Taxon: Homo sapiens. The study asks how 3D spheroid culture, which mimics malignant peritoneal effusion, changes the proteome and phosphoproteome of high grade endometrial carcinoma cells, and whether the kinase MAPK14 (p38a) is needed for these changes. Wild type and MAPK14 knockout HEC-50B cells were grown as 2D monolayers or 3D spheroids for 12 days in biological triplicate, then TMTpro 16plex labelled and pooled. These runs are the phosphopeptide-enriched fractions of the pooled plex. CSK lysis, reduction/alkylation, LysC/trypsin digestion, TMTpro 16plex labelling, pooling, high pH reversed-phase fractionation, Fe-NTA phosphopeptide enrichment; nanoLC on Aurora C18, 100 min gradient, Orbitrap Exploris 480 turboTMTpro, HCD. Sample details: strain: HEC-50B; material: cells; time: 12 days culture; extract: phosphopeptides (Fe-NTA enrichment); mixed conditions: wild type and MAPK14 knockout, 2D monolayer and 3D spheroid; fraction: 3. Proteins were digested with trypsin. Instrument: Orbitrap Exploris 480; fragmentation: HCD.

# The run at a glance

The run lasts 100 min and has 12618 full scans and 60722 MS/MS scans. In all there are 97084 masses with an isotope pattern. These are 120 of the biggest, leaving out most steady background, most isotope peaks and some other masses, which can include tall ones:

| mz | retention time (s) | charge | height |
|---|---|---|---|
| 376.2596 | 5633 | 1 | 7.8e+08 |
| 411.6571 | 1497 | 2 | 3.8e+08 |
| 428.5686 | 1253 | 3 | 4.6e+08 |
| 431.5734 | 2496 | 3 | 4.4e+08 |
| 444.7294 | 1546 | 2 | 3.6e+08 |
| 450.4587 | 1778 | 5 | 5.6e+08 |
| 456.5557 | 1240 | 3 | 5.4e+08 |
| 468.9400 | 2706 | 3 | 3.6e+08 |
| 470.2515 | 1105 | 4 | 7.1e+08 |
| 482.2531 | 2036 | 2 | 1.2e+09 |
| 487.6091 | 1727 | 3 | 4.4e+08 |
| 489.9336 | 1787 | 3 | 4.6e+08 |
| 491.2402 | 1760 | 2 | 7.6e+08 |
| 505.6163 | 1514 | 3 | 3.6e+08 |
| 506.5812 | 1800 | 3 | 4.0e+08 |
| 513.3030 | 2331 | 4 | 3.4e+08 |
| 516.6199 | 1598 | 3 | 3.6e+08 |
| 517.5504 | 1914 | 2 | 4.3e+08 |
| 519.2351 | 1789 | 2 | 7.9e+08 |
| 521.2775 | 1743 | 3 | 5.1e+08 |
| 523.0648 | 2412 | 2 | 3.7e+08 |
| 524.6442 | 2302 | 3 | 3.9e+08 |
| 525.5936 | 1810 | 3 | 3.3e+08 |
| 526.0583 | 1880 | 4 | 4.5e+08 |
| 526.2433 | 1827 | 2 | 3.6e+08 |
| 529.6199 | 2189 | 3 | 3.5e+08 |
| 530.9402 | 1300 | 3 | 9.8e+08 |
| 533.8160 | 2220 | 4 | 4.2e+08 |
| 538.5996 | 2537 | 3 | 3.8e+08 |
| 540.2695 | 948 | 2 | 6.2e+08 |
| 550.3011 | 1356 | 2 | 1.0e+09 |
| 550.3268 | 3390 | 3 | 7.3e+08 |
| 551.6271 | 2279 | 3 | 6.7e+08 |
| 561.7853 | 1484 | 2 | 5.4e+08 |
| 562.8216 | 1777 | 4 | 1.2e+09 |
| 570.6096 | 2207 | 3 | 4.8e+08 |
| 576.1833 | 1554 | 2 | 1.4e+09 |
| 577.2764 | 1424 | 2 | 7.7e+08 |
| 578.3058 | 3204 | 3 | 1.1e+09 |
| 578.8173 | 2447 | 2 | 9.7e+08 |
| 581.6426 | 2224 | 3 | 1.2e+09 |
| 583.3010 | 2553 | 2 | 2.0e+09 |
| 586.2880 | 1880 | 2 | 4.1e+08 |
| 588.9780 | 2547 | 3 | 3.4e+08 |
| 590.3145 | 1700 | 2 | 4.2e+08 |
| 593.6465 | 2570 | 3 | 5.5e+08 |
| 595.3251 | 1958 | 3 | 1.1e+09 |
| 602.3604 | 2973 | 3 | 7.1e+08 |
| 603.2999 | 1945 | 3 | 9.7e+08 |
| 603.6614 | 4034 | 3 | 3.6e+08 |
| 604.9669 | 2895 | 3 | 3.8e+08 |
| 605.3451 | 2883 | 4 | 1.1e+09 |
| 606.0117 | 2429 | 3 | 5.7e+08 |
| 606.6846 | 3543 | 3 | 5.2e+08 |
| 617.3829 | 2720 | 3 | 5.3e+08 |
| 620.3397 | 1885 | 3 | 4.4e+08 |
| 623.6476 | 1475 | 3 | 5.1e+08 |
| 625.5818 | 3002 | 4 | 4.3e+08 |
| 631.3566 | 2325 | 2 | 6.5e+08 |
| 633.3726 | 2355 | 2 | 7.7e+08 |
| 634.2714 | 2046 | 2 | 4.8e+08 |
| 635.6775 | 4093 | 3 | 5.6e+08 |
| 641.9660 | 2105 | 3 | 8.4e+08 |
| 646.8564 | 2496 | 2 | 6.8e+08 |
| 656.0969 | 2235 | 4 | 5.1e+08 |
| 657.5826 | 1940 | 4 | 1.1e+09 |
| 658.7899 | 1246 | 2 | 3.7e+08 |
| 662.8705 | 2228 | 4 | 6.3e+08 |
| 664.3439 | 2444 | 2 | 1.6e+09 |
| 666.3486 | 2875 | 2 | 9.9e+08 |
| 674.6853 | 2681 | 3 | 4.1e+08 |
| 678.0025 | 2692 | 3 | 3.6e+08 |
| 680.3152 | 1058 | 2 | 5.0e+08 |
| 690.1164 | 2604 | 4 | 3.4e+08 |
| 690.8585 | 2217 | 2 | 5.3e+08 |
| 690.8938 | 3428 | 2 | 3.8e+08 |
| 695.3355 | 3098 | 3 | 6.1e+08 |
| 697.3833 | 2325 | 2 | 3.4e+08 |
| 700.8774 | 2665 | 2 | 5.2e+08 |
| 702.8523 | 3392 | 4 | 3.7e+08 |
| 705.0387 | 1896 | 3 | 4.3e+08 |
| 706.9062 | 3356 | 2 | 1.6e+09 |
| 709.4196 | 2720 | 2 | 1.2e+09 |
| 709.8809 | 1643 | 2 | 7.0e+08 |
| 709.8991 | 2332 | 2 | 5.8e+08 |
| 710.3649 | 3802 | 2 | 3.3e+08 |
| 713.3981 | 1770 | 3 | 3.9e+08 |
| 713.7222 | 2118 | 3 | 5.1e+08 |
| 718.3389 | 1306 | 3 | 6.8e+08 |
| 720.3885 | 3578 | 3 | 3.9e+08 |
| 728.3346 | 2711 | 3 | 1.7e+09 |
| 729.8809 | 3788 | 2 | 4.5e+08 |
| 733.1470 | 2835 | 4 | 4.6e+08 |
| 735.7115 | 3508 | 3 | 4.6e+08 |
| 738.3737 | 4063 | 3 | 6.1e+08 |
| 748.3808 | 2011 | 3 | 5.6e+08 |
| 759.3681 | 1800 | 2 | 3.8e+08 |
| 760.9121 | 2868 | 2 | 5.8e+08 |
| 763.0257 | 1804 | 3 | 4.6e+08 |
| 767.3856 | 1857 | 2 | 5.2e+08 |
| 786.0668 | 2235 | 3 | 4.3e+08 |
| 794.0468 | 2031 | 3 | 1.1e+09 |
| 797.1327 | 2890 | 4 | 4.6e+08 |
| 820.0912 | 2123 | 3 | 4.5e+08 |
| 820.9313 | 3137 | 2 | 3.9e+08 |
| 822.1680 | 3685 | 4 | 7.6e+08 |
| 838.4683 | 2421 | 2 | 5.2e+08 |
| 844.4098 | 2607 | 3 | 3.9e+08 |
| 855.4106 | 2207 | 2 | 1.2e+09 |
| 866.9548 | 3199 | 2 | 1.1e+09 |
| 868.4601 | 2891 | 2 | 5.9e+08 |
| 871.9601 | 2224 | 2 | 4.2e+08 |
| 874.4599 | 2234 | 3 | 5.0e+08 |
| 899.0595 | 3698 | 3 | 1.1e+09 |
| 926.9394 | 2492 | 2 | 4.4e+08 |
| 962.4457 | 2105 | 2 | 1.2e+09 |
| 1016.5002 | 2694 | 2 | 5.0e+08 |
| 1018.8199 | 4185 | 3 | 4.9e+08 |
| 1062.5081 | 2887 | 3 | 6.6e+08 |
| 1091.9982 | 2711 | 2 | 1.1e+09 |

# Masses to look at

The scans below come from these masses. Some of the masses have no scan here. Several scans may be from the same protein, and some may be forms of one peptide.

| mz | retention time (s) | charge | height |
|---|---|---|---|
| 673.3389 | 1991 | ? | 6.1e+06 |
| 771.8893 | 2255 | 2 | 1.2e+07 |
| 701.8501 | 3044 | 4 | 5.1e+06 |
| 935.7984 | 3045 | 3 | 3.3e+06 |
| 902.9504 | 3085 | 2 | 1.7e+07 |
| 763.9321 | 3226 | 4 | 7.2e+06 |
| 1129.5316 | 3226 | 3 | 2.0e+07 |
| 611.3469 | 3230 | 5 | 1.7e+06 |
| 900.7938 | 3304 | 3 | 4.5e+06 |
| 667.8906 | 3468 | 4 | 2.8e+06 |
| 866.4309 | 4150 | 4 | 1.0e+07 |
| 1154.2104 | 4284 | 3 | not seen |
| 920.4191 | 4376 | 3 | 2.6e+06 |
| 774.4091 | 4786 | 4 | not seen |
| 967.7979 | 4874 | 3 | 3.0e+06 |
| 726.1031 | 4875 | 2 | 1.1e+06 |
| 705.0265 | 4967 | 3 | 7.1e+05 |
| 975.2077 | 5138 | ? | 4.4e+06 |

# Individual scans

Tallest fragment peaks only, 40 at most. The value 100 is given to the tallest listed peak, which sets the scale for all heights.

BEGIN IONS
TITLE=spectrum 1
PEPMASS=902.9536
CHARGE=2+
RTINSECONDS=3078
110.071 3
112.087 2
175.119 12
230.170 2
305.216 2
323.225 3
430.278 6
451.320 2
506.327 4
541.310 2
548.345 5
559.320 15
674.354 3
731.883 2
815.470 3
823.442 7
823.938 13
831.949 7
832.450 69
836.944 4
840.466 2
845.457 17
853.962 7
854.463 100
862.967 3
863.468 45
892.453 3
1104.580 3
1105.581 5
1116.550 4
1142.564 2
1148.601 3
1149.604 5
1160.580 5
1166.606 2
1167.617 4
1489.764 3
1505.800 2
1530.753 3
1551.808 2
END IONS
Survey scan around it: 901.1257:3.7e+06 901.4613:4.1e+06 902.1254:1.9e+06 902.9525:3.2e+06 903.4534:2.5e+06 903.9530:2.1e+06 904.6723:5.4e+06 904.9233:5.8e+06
Suggested sequence: [TMTpro]-SRPTS[Phospho]FADELAAR
Assignment confidence: moderate, 65%
Other candidates: [TMTpro]-SRPT[Phospho]SFADELAAR - very weak, 35%
Source protein: WASH complex subunit 2A (WASHC2A, Q641Q2) (or a close relative)
Peak labels (top candidate): 112.087 -> imm. R-NH3; 175.119 -> y1; 305.216 -> tag ion; 430.278 -> y4; 541.310 -> y5-H2O; 548.345 -> b2; 559.320 -> y5; 674.354 -> y6; 815.470 -> b5-H3PO4; 853.962 -> precursor-H3PO4++; 892.453 -> y8; 1148.601 -> b8-H3PO4

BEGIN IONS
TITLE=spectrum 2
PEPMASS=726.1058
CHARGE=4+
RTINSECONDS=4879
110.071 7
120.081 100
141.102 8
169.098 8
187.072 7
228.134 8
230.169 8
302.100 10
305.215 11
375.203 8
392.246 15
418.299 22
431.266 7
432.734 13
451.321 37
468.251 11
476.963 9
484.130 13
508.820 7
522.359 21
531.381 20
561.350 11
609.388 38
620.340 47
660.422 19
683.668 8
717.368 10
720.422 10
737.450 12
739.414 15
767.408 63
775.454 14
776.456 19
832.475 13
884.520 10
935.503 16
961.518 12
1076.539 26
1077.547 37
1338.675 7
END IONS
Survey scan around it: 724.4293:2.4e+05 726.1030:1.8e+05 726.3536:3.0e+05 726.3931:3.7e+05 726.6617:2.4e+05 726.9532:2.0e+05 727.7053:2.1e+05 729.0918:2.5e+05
Suggested sequence: [TMTpro]-SPMFPALGEAS[Phospho]SDDDLFQSAK[TMTpro]
Assignment confidence: weak, 50%
Other candidates: [TMTpro]-SPMFPALGEASS[Phospho]DDDLFQSAK[TMTpro] - weak, 40%
Source protein: WASH complex subunit 2A (WASHC2A, Q641Q2) (or a close relative)
Peak labels (top candidate): 120.081 -> imm. F; 141.102 -> int PA-CO; 169.098 -> int PA; 187.072 -> int GE; 305.215 -> tag ion; 392.246 -> b1; 451.321 -> y1; 522.359 -> y2; 609.388 -> y3; 620.340 -> b3; 720.422 -> y4-NH3; 737.450 -> y4; 739.414 -> a4; 767.408 -> b4; 884.520 -> y5; 935.503 -> b6

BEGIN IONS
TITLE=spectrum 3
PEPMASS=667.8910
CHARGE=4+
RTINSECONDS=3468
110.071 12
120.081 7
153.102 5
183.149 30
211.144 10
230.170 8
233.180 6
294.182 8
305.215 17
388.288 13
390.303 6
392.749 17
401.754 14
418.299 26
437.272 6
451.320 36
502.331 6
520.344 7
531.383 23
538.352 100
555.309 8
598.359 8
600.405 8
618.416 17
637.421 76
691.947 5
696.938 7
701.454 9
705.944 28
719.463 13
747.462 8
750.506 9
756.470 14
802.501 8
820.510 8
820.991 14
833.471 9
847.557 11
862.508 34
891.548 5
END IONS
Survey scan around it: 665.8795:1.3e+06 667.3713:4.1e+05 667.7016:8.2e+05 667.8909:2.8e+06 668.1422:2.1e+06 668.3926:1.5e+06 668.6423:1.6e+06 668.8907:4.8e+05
Suggested sequence: [TMTpro]-IISTTASK[TMTpro]TET[Phospho]PIVSK[TMTpro]
Assignment confidence: strong, 90%
Other candidates: [TMTpro]-IISTTAS[Phospho]K[TMTpro]TETPIVSK[TMTpro] - very weak, 5%
Source protein: Vesicle-associated membrane protein-associated protein B/C (VAPB, O95292)
Peak labels (top candidate): 183.149 -> int PI-CO; 211.144 -> int PI; 305.215 -> tag ion; 390.303 -> a1; 418.299 -> b1; 451.320 -> y1; 520.344 -> y2-H2O; 531.383 -> b2; 538.352 -> y2; 600.405 -> b3-H2O; 618.416 -> b3; 637.421 -> y3; 696.938 -> b8-H2O++; 701.454 -> b4-H2O; 705.944 -> b8++; 719.463 -> b4; 747.462 -> b9-H2O++; 750.506 -> y4; 756.470 -> b9++; 802.501 -> b5-H2O; 820.510 -> b5; 820.991 -> b10++; 847.557 -> y5; 862.508 -> b11-H3PO4++; 891.548 -> b6

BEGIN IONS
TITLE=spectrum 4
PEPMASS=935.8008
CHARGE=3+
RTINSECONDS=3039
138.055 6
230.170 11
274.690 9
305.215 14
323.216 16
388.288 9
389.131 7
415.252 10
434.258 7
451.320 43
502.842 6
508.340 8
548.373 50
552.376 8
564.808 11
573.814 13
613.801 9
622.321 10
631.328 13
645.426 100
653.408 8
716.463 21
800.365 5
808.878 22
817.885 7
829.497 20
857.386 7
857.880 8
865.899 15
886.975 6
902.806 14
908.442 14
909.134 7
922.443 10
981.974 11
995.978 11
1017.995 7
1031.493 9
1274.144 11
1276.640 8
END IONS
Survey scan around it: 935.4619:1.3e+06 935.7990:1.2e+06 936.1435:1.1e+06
Suggested sequence: [TMTpro]-ERRT[Phospho]PSDDEEDNLFAPPK[TMTpro] as its M+1 isotope
Assignment confidence: very strong, 98%
Source protein: WASH complex subunit 2A (WASHC2A, Q641Q2) (or a close relative)
Peak labels: 274.690 -> y2++; 305.215 -> tag ion; 323.216 -> y3++; 415.252 -> b4-H3PO4++; 434.258 -> b1; 451.320 -> y1; 548.373 -> y2; 564.808 -> b7-H3PO4++; 613.801 -> b7++; 622.321 -> b8-H3PO4++; 645.426 -> y3; 716.463 -> y4; 808.878 -> b11-H3PO4++; 829.497 -> b4-H3PO4; 865.899 -> b12-H3PO4++; 902.806 -> precursor-H3PO4+++; 922.443 -> b13-H3PO4++; 995.978 -> b14-H3PO4++; 1031.493 -> b15-H3PO4++

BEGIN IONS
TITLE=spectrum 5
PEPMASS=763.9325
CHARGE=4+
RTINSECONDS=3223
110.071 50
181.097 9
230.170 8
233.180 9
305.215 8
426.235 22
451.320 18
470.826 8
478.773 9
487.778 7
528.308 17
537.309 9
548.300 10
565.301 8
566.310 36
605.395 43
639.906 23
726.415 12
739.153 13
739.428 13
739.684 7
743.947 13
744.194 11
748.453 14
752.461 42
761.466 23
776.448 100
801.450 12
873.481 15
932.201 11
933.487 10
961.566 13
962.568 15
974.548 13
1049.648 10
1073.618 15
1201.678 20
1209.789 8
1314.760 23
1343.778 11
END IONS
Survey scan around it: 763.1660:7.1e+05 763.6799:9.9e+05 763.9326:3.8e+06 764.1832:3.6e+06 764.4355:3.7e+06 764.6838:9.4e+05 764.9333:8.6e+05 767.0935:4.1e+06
Suggested sequence: [TMTpro]-SSSPLPTVQLHPQS[Phospho]PTAGK[TMTpro]K[TMTpro]
Assignment confidence: very strong, 99%
Source protein: Protocadherin-7 (PCDH7, O60245)
Peak labels: 110.071 -> imm. H; 305.215 -> tag ion; 426.235 -> int PTVQ; 451.320 -> y1; 470.826 -> y3++; 548.300 -> b3-H2O; 566.310 -> b3; 605.395 -> y6++; 639.906 -> y7-H3PO4++; 726.415 -> b11++; 748.453 -> a5; 752.461 -> y9-H3PO4++; 776.448 -> b5; 801.450 -> y9++; 873.481 -> b14-H3PO4++; 974.548 -> b7; 1073.618 -> b8; 1201.678 -> b9; 1209.789 -> y6; 1314.760 -> b10

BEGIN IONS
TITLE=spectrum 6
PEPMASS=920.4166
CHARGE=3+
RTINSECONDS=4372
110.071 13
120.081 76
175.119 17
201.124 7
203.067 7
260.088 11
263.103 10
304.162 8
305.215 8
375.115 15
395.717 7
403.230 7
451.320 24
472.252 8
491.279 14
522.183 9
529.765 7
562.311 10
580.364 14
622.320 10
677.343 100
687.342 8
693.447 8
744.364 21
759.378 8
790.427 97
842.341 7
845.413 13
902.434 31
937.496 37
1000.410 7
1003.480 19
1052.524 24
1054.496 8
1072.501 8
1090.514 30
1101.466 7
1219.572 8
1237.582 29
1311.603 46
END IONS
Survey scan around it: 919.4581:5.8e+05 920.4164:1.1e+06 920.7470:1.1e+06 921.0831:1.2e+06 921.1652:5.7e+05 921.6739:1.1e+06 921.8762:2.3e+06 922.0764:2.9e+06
Suggested sequence: [TMTpro]-GEADLFDSGDIFSTGTGSQS[Phospho]VER
Assignment confidence: strong, 95%
Other candidates: [TMTpro]-GEADLFDSGDIFSTGTGS[Phospho]QSVER - very weak, 5%
Source protein: WASH complex subunit 2A (WASHC2A, Q641Q2) (or a close relative)
Peak labels (top candidate): 120.081 -> imm. F; 175.119 -> y1; 203.067 -> int DS; 260.088 -> int DSG; 263.103 -> int FD; 304.162 -> y2; 305.215 -> tag ion; 375.115 -> int DSGD; 403.230 -> y3; 472.252 -> y4-H3PO4; 491.279 -> b2; 562.311 -> b3; 677.343 -> b4; 687.342 -> y6-H3PO4; 744.364 -> y7-H3PO4; 790.427 -> b5; 842.341 -> y7; 845.413 -> y8-H3PO4; 902.434 -> y9-H3PO4; 937.496 -> b6; 1000.410 -> y9; 1003.480 -> y10-H3PO4; 1052.524 -> b7; 1090.514 -> y11-H3PO4; 1101.466 -> y10; 1237.582 -> y12-H3PO4; 1311.603 -> b10

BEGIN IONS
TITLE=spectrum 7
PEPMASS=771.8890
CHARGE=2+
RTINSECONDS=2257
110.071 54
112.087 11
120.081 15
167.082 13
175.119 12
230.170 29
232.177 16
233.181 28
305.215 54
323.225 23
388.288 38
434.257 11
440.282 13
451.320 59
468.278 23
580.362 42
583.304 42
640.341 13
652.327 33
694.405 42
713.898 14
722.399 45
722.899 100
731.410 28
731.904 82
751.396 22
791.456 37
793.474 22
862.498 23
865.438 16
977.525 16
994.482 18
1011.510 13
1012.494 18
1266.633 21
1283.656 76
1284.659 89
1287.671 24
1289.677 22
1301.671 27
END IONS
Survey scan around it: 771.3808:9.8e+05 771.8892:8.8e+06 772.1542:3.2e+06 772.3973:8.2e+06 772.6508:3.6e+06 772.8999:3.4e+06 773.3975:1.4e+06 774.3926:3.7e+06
Suggested sequence: [TMTpro]-YDS[Phospho]VNEK[TMTpro]
Assignment confidence: very strong, 99%
Source protein: Protocadherin-7 (PCDH7, O60245)
Peak labels: 305.215 -> tag ion; 440.282 -> a1; 451.320 -> y1; 468.278 -> b1; 580.362 -> y2; 583.304 -> b2; 652.327 -> b3-H3PO4; 694.405 -> y3; 722.899 -> precursor-H3PO4++; 751.396 -> b4-H3PO4; 793.474 -> y4; 862.498 -> y5-H3PO4; 865.438 -> b5-H3PO4; 977.525 -> y6-H3PO4; 994.482 -> b6-H3PO4

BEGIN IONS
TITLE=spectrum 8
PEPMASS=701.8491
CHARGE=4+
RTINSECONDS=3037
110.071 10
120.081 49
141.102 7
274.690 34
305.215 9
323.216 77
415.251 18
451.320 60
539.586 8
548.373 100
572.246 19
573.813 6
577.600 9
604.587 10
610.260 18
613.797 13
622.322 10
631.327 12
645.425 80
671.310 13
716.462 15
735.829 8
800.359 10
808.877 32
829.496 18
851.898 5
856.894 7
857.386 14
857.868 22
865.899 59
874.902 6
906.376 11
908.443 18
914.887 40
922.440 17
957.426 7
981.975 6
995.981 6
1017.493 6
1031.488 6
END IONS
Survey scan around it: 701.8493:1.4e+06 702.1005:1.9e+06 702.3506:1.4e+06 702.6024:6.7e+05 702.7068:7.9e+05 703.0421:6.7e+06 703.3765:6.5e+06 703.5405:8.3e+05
Suggested sequence: [TMTpro]-ERRT[Phospho]PSDDEEDNLFAPPK[TMTpro]
Assignment confidence: very strong, 98%
Source protein: WASH complex subunit 2A (WASHC2A, Q641Q2) (or a close relative)
Peak labels: 120.081 -> imm. F; 274.690 -> y2++; 305.215 -> tag ion; 323.216 -> y3++; 415.251 -> b4-H3PO4++; 451.320 -> y1; 548.373 -> y2; 572.246 -> b11+++; 610.260 -> b12+++; 613.797 -> b7++; 622.322 -> b8-H3PO4++; 645.425 -> y3; 671.310 -> b8++; 716.462 -> y4; 735.829 -> b9++; 800.359 -> b10++; 808.877 -> b11-H3PO4++; 829.496 -> b4-H3PO4; 857.868 -> b11++; 865.899 -> b12-H3PO4++; 906.376 -> b12-NH3++; 914.887 -> b12++; 922.440 -> b13-H3PO4++; 995.981 -> b14-H3PO4++; 1031.488 -> b15-H3PO4++

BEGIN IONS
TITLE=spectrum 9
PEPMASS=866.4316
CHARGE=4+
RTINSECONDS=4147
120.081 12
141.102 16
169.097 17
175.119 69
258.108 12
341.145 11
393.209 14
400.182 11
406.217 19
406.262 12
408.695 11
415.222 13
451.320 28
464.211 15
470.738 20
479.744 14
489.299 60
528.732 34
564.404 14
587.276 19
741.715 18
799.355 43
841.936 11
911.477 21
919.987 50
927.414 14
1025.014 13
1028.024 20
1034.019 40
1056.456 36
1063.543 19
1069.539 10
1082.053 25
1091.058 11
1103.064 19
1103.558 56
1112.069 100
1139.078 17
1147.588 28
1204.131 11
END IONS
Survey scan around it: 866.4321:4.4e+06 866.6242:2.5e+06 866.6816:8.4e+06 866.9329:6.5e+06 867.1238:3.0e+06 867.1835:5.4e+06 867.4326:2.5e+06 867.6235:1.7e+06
Suggested sequence: [TMTpro]-TT[Phospho]PDQELAPASEPVWERPWSVEEIRR
Assignment confidence: strong, 90%
Source protein: WASH complex subunit 2A (WASHC2A, Q641Q2)
Peak labels: 141.102 -> int AP-CO; 169.097 -> int AP; 175.119 -> y1; 258.108 -> int QE; 341.145 -> int PDQ; 406.262 -> b1; 489.299 -> b2-H3PO4; 587.276 -> b2; 741.715 -> y18+++; 799.355 -> b4; 841.936 -> precursor-H3PO4++++; 911.477 -> y14-NH3++; 919.987 -> y14++; 927.414 -> b5; 1028.024 -> y16++; 1056.456 -> b6; 1063.543 -> y17++; 1103.064 -> y18-H2O++; 1103.558 -> y18-NH3++; 1112.069 -> y18++; 1139.078 -> y19-NH3++; 1147.588 -> y19++; 1204.131 -> y20++

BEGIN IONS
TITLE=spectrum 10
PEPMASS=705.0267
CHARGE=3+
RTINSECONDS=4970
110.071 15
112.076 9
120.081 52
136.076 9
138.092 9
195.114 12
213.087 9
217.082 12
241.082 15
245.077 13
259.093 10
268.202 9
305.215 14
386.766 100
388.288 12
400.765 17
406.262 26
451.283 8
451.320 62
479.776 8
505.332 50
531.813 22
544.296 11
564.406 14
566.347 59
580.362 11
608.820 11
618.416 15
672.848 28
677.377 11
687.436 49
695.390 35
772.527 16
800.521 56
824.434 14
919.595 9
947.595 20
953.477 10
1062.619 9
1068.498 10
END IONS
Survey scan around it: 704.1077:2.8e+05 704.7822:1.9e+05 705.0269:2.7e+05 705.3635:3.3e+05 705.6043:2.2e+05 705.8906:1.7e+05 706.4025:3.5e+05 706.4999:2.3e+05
Suggested sequence: [TMTpro]-TVLS[Phospho]LFDEEEDK[TMTpro]
Assignment confidence: very strong, 99%
Source protein: WASH complex subunit 2A (WASHC2A, Q641Q2) (or a close relative)
Peak labels: 120.081 -> imm. F; 217.082 -> int DE-CO; 241.082 -> int EE-H2O; 245.077 -> int DE; 259.093 -> int EE; 305.215 -> tag ion; 406.262 -> b1; 451.320 -> y1; 505.332 -> b2; 566.347 -> y2; 618.416 -> b3; 677.377 -> y3-H2O; 687.436 -> b4-H3PO4; 695.390 -> y3; 800.521 -> b5-H3PO4; 824.434 -> y4; 947.595 -> b6-H3PO4; 953.477 -> y5; 1062.619 -> b7-H3PO4; 1068.498 -> y6

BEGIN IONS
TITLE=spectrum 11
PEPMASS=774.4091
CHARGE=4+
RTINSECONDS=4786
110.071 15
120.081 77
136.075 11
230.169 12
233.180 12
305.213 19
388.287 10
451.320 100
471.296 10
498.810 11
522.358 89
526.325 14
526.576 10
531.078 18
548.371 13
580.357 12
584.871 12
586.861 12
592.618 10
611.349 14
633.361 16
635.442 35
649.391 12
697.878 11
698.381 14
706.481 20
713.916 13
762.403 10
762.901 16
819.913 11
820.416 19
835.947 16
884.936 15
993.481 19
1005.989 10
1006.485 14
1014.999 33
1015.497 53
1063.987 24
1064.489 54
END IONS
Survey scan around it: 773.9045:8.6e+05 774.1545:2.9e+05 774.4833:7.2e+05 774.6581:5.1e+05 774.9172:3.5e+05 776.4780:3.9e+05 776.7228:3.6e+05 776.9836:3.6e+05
Suggested sequence: [TMTpro]-K[TMTpro]TS[Phospho]LFEEDEEDDLFAIAK[TMTpro] as its M+2 isotope
Assignment confidence: moderate, 75%
Other candidates: [TMTpro]-K[TMTpro]T[Phospho]SLFEEDEEDDLFAIAK[TMTpro] as its M+2 isotope - very weak, 20%
Source protein: WASH complex subunit 2A (WASHC2A, Q641Q2)
Peak labels (top candidate): 120.081 -> imm. F; 305.213 -> tag ion; 451.320 -> y1; 522.358 -> y2; 633.361 -> b5++; 635.442 -> y3; 697.878 -> b6++; 698.381 -> b6++ isotope; 706.481 -> y4; 762.403 -> b7++; 762.901 -> b7++ isotope; 819.913 -> b8++; 820.416 -> b8++ isotope; 1014.999 -> b12-H3PO4++; 1015.497 -> b12-H3PO4++ isotope; 1063.987 -> b12++; 1064.489 -> b12++ isotope

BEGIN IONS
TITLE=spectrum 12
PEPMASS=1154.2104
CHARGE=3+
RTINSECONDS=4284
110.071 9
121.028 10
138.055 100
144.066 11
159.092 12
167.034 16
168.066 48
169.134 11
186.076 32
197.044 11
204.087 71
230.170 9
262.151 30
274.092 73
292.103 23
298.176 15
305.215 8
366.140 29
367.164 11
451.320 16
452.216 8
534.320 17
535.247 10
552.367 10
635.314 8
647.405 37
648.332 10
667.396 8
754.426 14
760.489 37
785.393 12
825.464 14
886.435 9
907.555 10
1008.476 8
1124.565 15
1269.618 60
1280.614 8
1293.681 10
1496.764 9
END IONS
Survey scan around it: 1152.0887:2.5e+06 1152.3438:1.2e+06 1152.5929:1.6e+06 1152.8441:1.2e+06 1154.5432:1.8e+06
Suggested sequence: [TMTpro]-ASALLFS[Phospho]SDEEDQWNIPASQTHLASDSR as its M+1 isotope
Assignment confidence: weak, 55%
Other candidates: [TMTpro]-ASALLFSS[Phospho]DEEDQWNIPASQTHLASDSR as its M+1 isotope - very weak, 35%
Source protein: WASH complex subunit 2A (WASHC2A, Q641Q2) (or a close relative)
Peak labels (top candidate): 110.071 -> imm. H; 159.092 -> imm. W; 262.151 -> y2; 305.215 -> tag ion; 534.320 -> b3; 535.247 -> y5; 635.314 -> y12++; 647.405 -> b4; 648.332 -> y6; 760.489 -> b5; 785.393 -> y7; 886.435 -> y8; 907.555 -> b6; 1269.618 -> y12

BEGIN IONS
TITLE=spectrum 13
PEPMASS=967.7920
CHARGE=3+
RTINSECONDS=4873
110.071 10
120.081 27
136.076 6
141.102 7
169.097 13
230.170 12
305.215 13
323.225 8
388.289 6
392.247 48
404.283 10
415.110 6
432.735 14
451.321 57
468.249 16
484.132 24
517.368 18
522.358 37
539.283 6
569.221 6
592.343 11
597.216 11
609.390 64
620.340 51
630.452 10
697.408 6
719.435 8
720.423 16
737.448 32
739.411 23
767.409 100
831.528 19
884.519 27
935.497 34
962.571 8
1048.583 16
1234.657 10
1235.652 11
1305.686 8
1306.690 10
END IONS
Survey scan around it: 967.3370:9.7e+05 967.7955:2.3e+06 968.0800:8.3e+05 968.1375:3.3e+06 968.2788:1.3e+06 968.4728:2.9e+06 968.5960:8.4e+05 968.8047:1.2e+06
Suggested sequence: [TMTpro]-SPMFPALGEASS[Phospho]DDDLFQSAK[TMTpro]
Assignment confidence: weak, 50%
Other candidates: [TMTpro]-SPMFPALGEAS[Phospho]SDDDLFQSAK[TMTpro] - weak, 40%
Source protein: WASH complex subunit 2A (WASHC2A, Q641Q2) (or a close relative)
Peak labels (top candidate): 120.081 -> imm. F; 141.102 -> int PA-CO; 169.097 -> int PA; 305.215 -> tag ion; 392.247 -> b1; 451.321 -> y1; 468.249 -> int PALGE; 522.358 -> y2; 539.283 -> int PALGEA; 592.343 -> a3; 609.390 -> y3; 620.340 -> b3; 719.435 -> y4-H2O; 720.423 -> y4-NH3; 737.448 -> y4; 739.411 -> a4; 767.409 -> b4; 884.519 -> y5; 935.497 -> b6; 1048.583 -> b7; 1234.657 -> b9; 1235.652 -> b9 isotope; 1305.686 -> b10; 1306.690 -> b10 isotope

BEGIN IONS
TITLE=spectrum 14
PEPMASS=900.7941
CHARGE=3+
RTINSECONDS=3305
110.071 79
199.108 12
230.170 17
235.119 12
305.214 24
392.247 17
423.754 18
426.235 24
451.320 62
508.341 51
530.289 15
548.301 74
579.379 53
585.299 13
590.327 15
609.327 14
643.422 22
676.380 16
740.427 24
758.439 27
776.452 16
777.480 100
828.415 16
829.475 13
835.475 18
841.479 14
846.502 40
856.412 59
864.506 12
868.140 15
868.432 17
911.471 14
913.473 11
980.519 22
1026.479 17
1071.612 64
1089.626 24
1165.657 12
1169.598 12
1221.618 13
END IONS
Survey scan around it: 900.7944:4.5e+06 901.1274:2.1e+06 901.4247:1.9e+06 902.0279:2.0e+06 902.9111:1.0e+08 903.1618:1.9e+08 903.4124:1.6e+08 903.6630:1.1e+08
Suggested sequence: [TMTpro]-SSS[Phospho]PLPTVQLHPQS[Phospho]PTAGK[TMTpro]
Assignment confidence: strong, 85%
Other candidates: [TMTpro]-SS[Phospho]SPLPTVQLHPQS[Phospho]PTAGK[TMTpro] - very weak, 10%
Source protein: Protocadherin-7 (PCDH7, O60245)
Peak labels (top candidate): 110.071 -> imm. H; 199.108 -> int PT; 235.119 -> int HP; 305.214 -> tag ion; 392.247 -> b1; 423.754 -> y6-H3PO4++; 426.235 -> int PTVQ; 451.320 -> y1; 508.341 -> y2; 548.301 -> b3-H3PO4; 579.379 -> y3; 585.299 -> y8++; 676.380 -> int PTVQLH; 758.439 -> b5-H3PO4; 777.480 -> y5; 828.415 -> a5; 846.502 -> y6-H3PO4; 856.412 -> b5; 868.140 -> precursor-H3PO4+++; 1071.612 -> y8-H3PO4; 1169.598 -> y8

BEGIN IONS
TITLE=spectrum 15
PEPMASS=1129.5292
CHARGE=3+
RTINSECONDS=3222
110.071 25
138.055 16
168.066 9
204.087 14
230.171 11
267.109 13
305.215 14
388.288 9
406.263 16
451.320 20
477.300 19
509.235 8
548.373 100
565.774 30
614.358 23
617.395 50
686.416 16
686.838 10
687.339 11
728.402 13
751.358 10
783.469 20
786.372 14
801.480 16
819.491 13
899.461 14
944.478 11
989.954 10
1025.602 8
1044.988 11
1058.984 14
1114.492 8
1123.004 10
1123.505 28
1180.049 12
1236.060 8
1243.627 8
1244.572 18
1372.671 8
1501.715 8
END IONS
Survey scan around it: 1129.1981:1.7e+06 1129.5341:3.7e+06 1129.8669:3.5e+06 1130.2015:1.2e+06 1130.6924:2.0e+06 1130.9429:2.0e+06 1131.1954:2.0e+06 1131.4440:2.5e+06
Suggested sequence: [TMTpro]-TAHNSEADLEESFNEHELEPS[Phospho]SPK[TMTpro] as its M+1 isotope
Assignment confidence: strong, 90%
Source protein: PHD finger protein 6 (PHF6, Q8IWS0)
Peak labels: 110.071 -> imm. H; 267.109 -> int EH; 305.215 -> tag ion; 406.263 -> b1; 451.320 -> y1; 477.300 -> b2; 509.235 -> int EHEL; 548.373 -> y2; 565.774 -> b8++; 614.358 -> b3; 617.395 -> y3-H2O; 686.838 -> b10++; 687.339 -> b10++ isotope; 728.402 -> b4; 751.358 -> b11++; 801.480 -> y5-H3PO4; 899.461 -> y5; 944.478 -> b6; 989.954 -> b15++; 1114.492 -> b17-NH3++; 1123.004 -> b17++; 1123.505 -> b17++ isotope; 1243.627 -> b9; 1372.671 -> b10; 1501.715 -> b11

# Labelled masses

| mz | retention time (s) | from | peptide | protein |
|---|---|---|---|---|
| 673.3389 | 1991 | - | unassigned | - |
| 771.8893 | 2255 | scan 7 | [TMTpro]-YDS[Phospho]VNEK[TMTpro] | PCDH7 |
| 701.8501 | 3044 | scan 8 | [TMTpro]-ERRT[Phospho]PSDDEEDNLFAPPK[TMTpro] | WASHC2A (or a close relative) |
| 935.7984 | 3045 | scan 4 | [TMTpro]-ERRT[Phospho]PSDDEEDNLFAPPK[TMTpro] as its M+1 isotope | WASHC2A (or a close relative) |
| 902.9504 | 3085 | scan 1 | [TMTpro]-SRPTS[Phospho]FADELAAR (site uncertain) | WASHC2A (or a close relative) |
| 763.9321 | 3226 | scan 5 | [TMTpro]-SSSPLPTVQLHPQS[Phospho]PTAGK[TMTpro]K[TMTpro] | PCDH7 |
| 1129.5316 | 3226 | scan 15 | [TMTpro]-TAHNSEADLEESFNEHELEPS[Phospho]SPK[TMTpro] as its M+1 isotope | PHF6 |
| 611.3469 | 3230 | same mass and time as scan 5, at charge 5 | [TMTpro]-SSSPLPTVQLHPQS[Phospho]PTAGK[TMTpro]K[TMTpro] | PCDH7 |
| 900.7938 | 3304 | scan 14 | [TMTpro]-SSS[Phospho]PLPTVQLHPQS[Phospho]PTAGK[TMTpro] (site uncertain) | PCDH7 |
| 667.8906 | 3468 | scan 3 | [TMTpro]-IISTTASK[TMTpro]TET[Phospho]PIVSK[TMTpro] (site uncertain) | VAPB |
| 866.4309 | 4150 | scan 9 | [TMTpro]-TT[Phospho]PDQELAPASEPVWERPWSVEEIRR | WASHC2A |
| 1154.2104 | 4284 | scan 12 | [TMTpro]-ASALLFS[Phospho]SDEEDQWNIPASQTHLASDSR as its M+1 isotope (site uncertain) | WASHC2A (or a close relative) |
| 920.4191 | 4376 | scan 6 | [TMTpro]-GEADLFDSGDIFSTGTGSQS[Phospho]VER (site uncertain) | WASHC2A (or a close relative) |
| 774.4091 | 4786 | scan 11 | [TMTpro]-K[TMTpro]TS[Phospho]LFEEDEEDDLFAIAK[TMTpro] as its M+2 isotope (site uncertain) | WASHC2A |
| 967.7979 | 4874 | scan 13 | [TMTpro]-SPMFPALGEASS[Phospho]DDDLFQSAK[TMTpro] (site uncertain) | WASHC2A (or a close relative) |
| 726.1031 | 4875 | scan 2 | [TMTpro]-SPMFPALGEAS[Phospho]SDDDLFQSAK[TMTpro] (site uncertain) | WASHC2A (or a close relative) |
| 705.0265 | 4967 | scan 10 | [TMTpro]-TVLS[Phospho]LFDEEEDK[TMTpro] | WASHC2A (or a close relative) |
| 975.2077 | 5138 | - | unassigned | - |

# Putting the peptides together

- Scans 1, 2, 4, 6, 8, 9, 10, 11, 12 and 13: 8 peptides of WASH complex subunit 2A (WASHC2A, Q641Q2). These scans cover residues 5-30, 284-296, 328-345, 613-640, 661-678, 799-810, 1125-1147 and 1169-1189 of its 1341 residues. 6 of the peptides could also come from a close relative.
- Scans 5, 7 and 14: 3 peptides of Protocadherin-7 (PCDH7, O60245). These scans cover residues 964-970 and 998-1017 of its 1069 residues.